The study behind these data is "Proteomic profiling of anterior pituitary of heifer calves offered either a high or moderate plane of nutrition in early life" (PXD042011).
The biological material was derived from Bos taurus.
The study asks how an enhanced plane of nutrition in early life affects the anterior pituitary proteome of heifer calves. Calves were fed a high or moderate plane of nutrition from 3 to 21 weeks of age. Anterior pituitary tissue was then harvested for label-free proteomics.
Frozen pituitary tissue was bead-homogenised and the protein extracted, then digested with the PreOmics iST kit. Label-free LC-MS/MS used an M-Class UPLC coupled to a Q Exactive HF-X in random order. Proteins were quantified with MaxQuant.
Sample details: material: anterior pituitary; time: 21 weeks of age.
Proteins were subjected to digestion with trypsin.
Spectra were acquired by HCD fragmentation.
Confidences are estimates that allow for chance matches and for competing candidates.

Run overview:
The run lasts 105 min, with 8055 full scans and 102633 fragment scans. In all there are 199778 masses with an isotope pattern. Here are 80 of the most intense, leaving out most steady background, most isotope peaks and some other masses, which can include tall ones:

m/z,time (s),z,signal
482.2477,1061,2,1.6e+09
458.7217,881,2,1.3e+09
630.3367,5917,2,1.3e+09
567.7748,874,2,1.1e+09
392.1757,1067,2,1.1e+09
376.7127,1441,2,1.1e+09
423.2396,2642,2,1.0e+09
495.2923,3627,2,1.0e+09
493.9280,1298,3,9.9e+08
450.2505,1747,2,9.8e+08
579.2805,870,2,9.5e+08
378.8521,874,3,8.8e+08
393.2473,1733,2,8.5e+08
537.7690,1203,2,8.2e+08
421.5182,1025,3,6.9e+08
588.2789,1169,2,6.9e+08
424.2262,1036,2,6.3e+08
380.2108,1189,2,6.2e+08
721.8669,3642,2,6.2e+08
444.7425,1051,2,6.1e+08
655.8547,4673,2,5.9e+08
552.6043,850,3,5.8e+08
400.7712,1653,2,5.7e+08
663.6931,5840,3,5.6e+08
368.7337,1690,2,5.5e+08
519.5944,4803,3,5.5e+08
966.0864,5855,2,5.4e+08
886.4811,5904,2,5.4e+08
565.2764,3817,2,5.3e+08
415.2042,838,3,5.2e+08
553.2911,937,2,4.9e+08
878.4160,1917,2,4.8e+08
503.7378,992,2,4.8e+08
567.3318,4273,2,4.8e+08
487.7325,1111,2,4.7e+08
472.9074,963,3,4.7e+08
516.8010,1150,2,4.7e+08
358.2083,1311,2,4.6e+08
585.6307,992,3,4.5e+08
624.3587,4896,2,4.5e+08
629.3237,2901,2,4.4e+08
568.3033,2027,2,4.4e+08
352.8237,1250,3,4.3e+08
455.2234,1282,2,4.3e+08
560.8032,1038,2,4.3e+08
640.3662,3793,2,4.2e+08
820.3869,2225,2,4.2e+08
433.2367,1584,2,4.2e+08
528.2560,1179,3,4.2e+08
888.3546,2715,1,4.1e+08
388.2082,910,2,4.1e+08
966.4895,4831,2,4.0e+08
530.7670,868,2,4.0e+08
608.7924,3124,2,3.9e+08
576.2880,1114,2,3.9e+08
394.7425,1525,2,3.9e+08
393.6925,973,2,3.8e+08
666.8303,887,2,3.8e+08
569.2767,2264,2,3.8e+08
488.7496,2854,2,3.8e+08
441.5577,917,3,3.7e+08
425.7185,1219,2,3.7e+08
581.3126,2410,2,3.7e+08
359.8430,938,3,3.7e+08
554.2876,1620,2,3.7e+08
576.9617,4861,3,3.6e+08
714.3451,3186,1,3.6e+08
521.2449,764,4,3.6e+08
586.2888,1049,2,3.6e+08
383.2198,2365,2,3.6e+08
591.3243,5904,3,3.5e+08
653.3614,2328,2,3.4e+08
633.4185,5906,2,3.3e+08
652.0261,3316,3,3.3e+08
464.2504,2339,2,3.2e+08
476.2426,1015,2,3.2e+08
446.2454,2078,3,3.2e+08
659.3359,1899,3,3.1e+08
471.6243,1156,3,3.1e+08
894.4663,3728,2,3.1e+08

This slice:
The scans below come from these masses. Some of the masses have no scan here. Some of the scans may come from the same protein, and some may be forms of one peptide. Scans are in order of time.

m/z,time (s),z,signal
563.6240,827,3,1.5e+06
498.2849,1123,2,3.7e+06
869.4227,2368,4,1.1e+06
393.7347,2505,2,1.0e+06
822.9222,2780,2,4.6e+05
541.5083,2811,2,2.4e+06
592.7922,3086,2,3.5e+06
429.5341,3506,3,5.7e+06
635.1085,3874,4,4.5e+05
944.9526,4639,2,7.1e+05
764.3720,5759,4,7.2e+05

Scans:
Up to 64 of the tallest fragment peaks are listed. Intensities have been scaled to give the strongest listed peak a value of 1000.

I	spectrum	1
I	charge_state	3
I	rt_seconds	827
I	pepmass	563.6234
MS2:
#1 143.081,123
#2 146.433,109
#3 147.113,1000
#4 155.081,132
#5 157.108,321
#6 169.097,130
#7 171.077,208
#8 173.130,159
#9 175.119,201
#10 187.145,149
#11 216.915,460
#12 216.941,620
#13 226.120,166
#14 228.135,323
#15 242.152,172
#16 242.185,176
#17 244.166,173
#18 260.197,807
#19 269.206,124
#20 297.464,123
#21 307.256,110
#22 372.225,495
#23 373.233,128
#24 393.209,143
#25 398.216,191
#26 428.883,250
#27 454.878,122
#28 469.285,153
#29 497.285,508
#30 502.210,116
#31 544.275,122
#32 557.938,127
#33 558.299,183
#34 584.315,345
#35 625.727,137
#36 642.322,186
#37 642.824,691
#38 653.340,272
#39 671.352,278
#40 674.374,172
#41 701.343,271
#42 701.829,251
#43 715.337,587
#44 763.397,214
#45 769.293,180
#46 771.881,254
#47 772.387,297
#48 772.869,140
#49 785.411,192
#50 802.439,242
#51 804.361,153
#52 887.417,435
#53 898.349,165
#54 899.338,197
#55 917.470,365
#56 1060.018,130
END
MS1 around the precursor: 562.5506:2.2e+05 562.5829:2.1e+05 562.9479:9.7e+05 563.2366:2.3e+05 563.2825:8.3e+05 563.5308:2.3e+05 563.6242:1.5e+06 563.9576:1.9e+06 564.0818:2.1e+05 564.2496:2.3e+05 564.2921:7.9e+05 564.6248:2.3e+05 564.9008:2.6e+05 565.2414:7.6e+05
Interpreted peaks: 147.113: y1 | 155.081: int(PG) | 242.185: y2-H2O | 260.197: y2 | 393.209: y6-NH3²⁺ | 398.216: b4 | 497.285: b5 | 544.275: y9-H2O²⁺ | 584.315: b6 | 653.340: b7-H2O | 671.352: b7 | 715.337: b13²⁺ | 771.881: b14²⁺ | 772.387: b8 | 785.411: y6-NH3 | 802.439: y6 | 887.417: b9 | 917.470: y7
Sequences that fit:
1. RPGSVSSTDQERELK	confident

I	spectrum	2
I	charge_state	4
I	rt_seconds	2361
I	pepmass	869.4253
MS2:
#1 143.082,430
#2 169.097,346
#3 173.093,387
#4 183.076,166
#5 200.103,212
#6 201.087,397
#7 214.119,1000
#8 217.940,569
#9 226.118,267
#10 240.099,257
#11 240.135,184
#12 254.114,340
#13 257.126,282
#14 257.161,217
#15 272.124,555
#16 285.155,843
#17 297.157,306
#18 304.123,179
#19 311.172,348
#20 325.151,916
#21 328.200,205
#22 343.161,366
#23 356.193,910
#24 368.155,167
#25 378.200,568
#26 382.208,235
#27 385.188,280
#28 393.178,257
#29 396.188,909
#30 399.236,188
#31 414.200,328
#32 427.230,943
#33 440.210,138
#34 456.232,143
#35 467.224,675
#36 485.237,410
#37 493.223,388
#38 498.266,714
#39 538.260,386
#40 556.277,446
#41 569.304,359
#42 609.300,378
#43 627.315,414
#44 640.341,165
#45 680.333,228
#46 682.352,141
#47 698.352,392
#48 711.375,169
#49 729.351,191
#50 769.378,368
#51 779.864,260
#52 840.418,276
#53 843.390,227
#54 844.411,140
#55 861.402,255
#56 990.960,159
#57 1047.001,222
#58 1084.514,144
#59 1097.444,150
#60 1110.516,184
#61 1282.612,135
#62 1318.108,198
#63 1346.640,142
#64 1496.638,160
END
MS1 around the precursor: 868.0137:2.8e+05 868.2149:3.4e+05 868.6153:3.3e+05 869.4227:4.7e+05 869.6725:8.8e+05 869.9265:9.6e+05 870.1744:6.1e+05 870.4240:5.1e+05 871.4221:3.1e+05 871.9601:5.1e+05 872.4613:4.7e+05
Interpreted peaks: 143.082: int(AA) | 173.093: a2 | 183.076: b2-H2O | 200.103: int(AQ) | 201.087: b2 | 214.119: int(AAA) | 254.114: b3-H2O | 257.126: int(QQ) | 272.124: b3 | 285.155: int(AAAA) | 325.151: b4-H2O | 343.161: b4 | 356.193: int(QLN) | 378.200: y4 | 396.188: b5-H2O | 414.200: b5 | 467.224: b6-H2O | 485.237: b6 | 493.223: y5 | 498.266: int(QQQL) | 538.260: b7-H2O | 556.277: b7 | 609.300: b8-H2O | 627.315: b8 | 680.333: b9-H2O | 698.352: b9 | 729.351: y7 | 769.378: b10 | 840.418: b11 | 843.390: y8 | 990.960: y17²⁺ | 1110.516: y19-NH3²⁺ | 1282.612: y22²⁺ | 1318.108: y23²⁺
Sequences that fit:
1. EAAAAAAAAAAAAQQQQQQQQQQQQLNHVDGSSK	fairly confident

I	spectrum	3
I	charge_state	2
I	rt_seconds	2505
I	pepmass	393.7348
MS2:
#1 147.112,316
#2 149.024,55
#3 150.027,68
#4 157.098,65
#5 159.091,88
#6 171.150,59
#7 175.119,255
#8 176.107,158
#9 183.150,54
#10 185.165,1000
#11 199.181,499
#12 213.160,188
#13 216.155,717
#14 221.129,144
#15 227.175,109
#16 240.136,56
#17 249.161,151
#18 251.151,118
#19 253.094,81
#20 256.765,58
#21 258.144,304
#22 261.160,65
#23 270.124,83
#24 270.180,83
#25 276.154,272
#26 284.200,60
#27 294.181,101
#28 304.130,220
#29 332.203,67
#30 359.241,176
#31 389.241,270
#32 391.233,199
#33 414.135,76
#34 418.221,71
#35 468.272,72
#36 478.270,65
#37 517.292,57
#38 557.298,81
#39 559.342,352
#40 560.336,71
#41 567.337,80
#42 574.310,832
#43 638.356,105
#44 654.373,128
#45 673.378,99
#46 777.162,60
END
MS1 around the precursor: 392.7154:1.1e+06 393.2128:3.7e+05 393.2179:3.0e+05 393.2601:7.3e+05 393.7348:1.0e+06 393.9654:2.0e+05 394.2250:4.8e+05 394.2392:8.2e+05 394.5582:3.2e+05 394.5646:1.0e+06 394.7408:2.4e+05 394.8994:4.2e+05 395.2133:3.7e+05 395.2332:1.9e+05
Interpreted peaks: 159.091: imm. W | 175.119: y1 | 185.165: a2 | 213.160: b2 | 270.180: b3 | 418.221: y3 | 517.292: y4 | 574.310: y5 | 673.378: y6
Sequences that fit:
1. LVGVGWR	confident

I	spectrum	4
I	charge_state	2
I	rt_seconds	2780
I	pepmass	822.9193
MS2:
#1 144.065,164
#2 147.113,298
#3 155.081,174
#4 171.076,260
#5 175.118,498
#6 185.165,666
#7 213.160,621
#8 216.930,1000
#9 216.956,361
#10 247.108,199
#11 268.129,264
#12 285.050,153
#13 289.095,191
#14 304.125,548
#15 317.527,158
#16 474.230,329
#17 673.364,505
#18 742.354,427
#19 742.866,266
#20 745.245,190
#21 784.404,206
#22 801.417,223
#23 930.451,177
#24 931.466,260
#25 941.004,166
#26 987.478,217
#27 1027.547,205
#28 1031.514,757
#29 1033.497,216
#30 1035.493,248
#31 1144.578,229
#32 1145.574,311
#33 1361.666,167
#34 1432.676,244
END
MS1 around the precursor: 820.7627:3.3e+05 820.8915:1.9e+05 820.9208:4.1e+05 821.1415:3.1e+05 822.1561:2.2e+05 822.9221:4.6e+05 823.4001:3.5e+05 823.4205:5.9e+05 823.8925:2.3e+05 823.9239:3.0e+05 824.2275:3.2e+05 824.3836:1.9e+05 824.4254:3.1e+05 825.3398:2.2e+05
Interpreted peaks: 175.118: y1 | 185.165: a2 | 213.160: b2 | 289.095: int(AGC(cam)) | 673.364: y6 | 784.404: y7-NH3 | 801.417: y7 | 930.451: y8 | 1031.514: y9 | 1144.578: y10 | 1145.574: y10+i | 1361.666: y12 | 1432.676: y13
Sequences that fit:
1. VLAGC(cam)LTEQGAEQLR	confident

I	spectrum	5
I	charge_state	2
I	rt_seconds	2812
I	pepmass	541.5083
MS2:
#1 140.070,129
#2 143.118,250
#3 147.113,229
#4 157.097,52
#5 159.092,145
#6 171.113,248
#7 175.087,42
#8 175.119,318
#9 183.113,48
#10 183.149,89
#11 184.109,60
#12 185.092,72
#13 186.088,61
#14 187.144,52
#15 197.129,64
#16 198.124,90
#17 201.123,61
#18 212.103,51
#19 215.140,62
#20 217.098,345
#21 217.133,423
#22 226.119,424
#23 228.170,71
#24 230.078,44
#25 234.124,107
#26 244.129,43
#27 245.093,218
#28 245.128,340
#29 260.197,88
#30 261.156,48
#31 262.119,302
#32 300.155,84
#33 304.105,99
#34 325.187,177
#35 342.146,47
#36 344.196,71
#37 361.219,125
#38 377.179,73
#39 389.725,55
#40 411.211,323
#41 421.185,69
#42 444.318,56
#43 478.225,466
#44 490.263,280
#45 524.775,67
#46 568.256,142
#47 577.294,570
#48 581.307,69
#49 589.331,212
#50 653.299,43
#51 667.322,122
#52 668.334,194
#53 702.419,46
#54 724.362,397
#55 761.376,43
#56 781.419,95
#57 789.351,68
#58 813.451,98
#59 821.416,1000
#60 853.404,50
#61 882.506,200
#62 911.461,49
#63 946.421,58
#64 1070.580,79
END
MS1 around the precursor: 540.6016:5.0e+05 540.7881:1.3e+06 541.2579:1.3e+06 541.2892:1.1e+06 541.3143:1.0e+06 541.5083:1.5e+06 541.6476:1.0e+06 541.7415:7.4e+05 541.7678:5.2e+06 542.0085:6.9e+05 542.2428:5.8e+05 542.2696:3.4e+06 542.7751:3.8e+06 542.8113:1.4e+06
Interpreted peaks: none
Sequences that fit: no reliable match
A peptide near this m/z would explain some peaks: FNPFVTSDR (2+), giving 175.119: y1 | 262.119: b2 | 377.179: y3 | 478.225: y4 | 577.294: y5 | 724.362: y6 | 821.416: y7

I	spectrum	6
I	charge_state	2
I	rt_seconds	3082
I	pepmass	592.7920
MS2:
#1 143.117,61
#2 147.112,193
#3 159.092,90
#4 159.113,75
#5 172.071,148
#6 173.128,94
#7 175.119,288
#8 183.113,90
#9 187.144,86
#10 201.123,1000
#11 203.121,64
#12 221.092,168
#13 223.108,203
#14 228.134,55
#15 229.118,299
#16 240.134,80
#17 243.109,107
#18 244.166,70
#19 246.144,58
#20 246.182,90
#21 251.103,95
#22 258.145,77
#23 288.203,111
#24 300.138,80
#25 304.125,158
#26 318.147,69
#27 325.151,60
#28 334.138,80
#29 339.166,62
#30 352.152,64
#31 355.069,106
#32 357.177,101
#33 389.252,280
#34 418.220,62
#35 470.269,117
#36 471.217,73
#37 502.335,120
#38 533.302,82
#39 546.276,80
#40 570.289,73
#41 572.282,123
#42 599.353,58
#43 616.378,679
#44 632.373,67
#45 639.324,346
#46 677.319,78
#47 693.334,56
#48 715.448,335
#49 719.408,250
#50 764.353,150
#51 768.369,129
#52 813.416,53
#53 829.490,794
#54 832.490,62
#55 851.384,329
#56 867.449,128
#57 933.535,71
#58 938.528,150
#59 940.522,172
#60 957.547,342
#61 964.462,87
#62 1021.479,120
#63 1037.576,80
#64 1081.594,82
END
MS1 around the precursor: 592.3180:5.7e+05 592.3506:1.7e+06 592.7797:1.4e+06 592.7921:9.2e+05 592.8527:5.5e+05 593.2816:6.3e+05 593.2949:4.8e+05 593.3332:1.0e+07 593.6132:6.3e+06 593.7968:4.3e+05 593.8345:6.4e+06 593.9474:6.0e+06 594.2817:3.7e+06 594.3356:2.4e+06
Interpreted peaks: 159.113: a2 | 175.119: y1 | 300.138: b3-H2O | 318.147: b3 | 639.324: y5 | 768.369: y6 | 867.449: y7
Sequences that fit:
1. VSMVEPGYFR	fairly confident
Likely co-fragmented peptide: DLQNVNITLR (2+), giving 229.118: b2 | 288.203: y2 | 357.177: b3 | 389.252: y3 | 471.217: b4 | 502.335: y4 | 570.289: b5 | 616.378: y5 | 715.448: y6 | 829.490: y7 | 957.547: y8

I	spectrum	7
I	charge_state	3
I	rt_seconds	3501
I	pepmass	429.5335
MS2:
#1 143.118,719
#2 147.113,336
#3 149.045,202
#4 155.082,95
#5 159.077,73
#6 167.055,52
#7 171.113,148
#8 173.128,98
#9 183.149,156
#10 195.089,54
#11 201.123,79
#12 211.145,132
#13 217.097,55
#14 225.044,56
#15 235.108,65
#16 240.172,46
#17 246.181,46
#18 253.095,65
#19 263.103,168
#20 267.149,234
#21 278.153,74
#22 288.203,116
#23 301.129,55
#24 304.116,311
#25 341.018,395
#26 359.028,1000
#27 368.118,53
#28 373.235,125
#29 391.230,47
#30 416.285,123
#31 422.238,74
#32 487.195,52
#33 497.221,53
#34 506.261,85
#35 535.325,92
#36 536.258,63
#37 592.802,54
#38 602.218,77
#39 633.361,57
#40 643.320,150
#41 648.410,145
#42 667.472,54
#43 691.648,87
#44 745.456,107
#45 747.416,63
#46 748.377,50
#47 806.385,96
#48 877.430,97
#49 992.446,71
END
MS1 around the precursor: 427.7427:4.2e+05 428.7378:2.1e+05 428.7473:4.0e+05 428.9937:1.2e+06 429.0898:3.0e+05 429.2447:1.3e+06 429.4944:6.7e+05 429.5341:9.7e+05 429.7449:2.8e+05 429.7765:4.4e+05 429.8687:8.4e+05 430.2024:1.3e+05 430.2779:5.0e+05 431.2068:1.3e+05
Interpreted peaks: 147.113: y1 | 267.149: a2 | 278.153: y2 | 391.230: y3 | 506.261: y4 | 643.320: y5 | 806.385: y6 | 877.430: y7 | 992.446: y8
Sequences that fit:
1. FFDAYHDLMK	confident

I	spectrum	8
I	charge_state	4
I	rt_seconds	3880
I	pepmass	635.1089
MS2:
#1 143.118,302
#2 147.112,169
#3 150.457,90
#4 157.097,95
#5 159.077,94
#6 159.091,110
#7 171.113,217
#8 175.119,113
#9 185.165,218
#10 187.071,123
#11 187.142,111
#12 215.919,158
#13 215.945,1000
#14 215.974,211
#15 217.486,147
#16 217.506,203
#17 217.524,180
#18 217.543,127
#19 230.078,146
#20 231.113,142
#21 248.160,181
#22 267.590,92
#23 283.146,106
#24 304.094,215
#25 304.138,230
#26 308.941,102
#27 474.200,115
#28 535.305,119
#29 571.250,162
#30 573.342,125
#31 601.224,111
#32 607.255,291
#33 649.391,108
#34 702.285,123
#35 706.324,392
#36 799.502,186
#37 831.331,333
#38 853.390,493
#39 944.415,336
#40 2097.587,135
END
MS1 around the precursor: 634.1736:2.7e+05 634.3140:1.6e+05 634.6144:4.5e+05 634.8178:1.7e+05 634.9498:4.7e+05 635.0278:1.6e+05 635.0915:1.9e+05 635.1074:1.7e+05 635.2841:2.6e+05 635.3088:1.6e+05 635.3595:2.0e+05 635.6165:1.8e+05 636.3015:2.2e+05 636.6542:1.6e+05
Interpreted peaks: none
Sequences that fit: no reliable match

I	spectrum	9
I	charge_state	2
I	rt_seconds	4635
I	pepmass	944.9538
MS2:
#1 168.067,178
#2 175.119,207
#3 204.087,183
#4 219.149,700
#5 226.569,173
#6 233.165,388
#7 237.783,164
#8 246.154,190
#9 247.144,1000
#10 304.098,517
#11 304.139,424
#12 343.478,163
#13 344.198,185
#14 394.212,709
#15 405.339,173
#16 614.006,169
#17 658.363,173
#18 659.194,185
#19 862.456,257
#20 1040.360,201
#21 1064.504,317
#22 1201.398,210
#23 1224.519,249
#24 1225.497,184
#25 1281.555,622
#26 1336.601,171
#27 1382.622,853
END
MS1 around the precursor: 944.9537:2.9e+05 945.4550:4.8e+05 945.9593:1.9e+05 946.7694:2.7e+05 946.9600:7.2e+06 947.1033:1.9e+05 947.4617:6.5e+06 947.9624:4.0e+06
Interpreted peaks: 175.119: y1 | 219.149: a2 | 246.154: y2 | 247.144: b2 | 394.212: b3 | 658.363: y6 | 862.456: y8 | 1064.504: y10 | 1224.519: y11 | 1281.555: y12 | 1382.622: y13
Sequences that fit:
1. FVFITGC(cam)DSGFGNQLAR	confident

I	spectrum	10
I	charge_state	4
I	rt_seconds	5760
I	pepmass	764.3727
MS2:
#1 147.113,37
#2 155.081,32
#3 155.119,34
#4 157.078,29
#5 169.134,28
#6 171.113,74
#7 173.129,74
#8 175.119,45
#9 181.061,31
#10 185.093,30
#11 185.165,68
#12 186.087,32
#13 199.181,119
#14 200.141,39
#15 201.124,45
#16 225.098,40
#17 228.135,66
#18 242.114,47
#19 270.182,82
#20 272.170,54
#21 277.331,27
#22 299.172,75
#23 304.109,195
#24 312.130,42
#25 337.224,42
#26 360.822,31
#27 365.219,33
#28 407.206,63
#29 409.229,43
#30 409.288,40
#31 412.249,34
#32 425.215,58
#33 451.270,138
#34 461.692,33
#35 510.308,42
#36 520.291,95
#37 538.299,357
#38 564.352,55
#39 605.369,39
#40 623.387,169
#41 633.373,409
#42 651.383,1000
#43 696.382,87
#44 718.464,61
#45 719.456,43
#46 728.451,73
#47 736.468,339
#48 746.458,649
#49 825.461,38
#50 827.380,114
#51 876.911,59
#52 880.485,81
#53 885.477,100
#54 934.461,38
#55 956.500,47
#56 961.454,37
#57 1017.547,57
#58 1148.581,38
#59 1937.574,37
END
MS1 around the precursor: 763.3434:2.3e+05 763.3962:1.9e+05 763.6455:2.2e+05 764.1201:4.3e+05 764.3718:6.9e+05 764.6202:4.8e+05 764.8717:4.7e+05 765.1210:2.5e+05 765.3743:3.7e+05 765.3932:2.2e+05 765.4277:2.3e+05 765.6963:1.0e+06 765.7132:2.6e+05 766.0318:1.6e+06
Interpreted peaks: 175.119: y1 | 186.087: b2 | 272.170: y2 | 299.172: b3 | 409.229: y3 | 412.249: b4 | 696.382: y6 | 827.380: y14²⁺ | 876.911: y15²⁺ | 880.485: y8 | 961.454: b9 | 1017.547: y9
Sequences that fit:
1. QGLLSC(cam)STNLNLVTDC(cam)MEHALTSVHPR at M+1	fairly confident

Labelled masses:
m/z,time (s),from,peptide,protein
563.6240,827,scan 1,RPGSVSSTDQERELK,IRF2BPL
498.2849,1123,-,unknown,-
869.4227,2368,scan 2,EAAAAAAAAAAAAQQQQQQQQQQQQLNHVDGSSK,IRF2BPL
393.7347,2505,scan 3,LVGVGWR,COMMD4
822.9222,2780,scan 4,VLAGC(cam)LTEQGAEQLR,HSD17B6
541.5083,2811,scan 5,unknown,-
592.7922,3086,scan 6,VSMVEPGYFR,HSD17B6
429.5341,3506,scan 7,FFDAYHDLMK,HSD17B6
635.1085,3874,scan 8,unknown,-
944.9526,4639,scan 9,FVFITGC(cam)DSGFGNQLAR,HSD17B6
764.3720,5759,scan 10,QGLLSC(cam)STNLNLVTDC(cam)MEHALTSVHPR at M+1,HSD17B6

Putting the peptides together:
- Scans 1 and 2: 2 peptides of Interferon regulatory factor 2 binding protein like (IRF2BPL, A0ABI0NYR9). These scans cover residues 87-120 and 309-323 of its 774 residues.
- Scans 4, 6, 7, 9 and 10: 5 peptides of 17-beta-hydroxysteroid dehydrogenase type 6 (HSD17B6, Q3T001). These scans cover residues 31-47, 56-70, 201-210 and 242-278 of its 317 residues.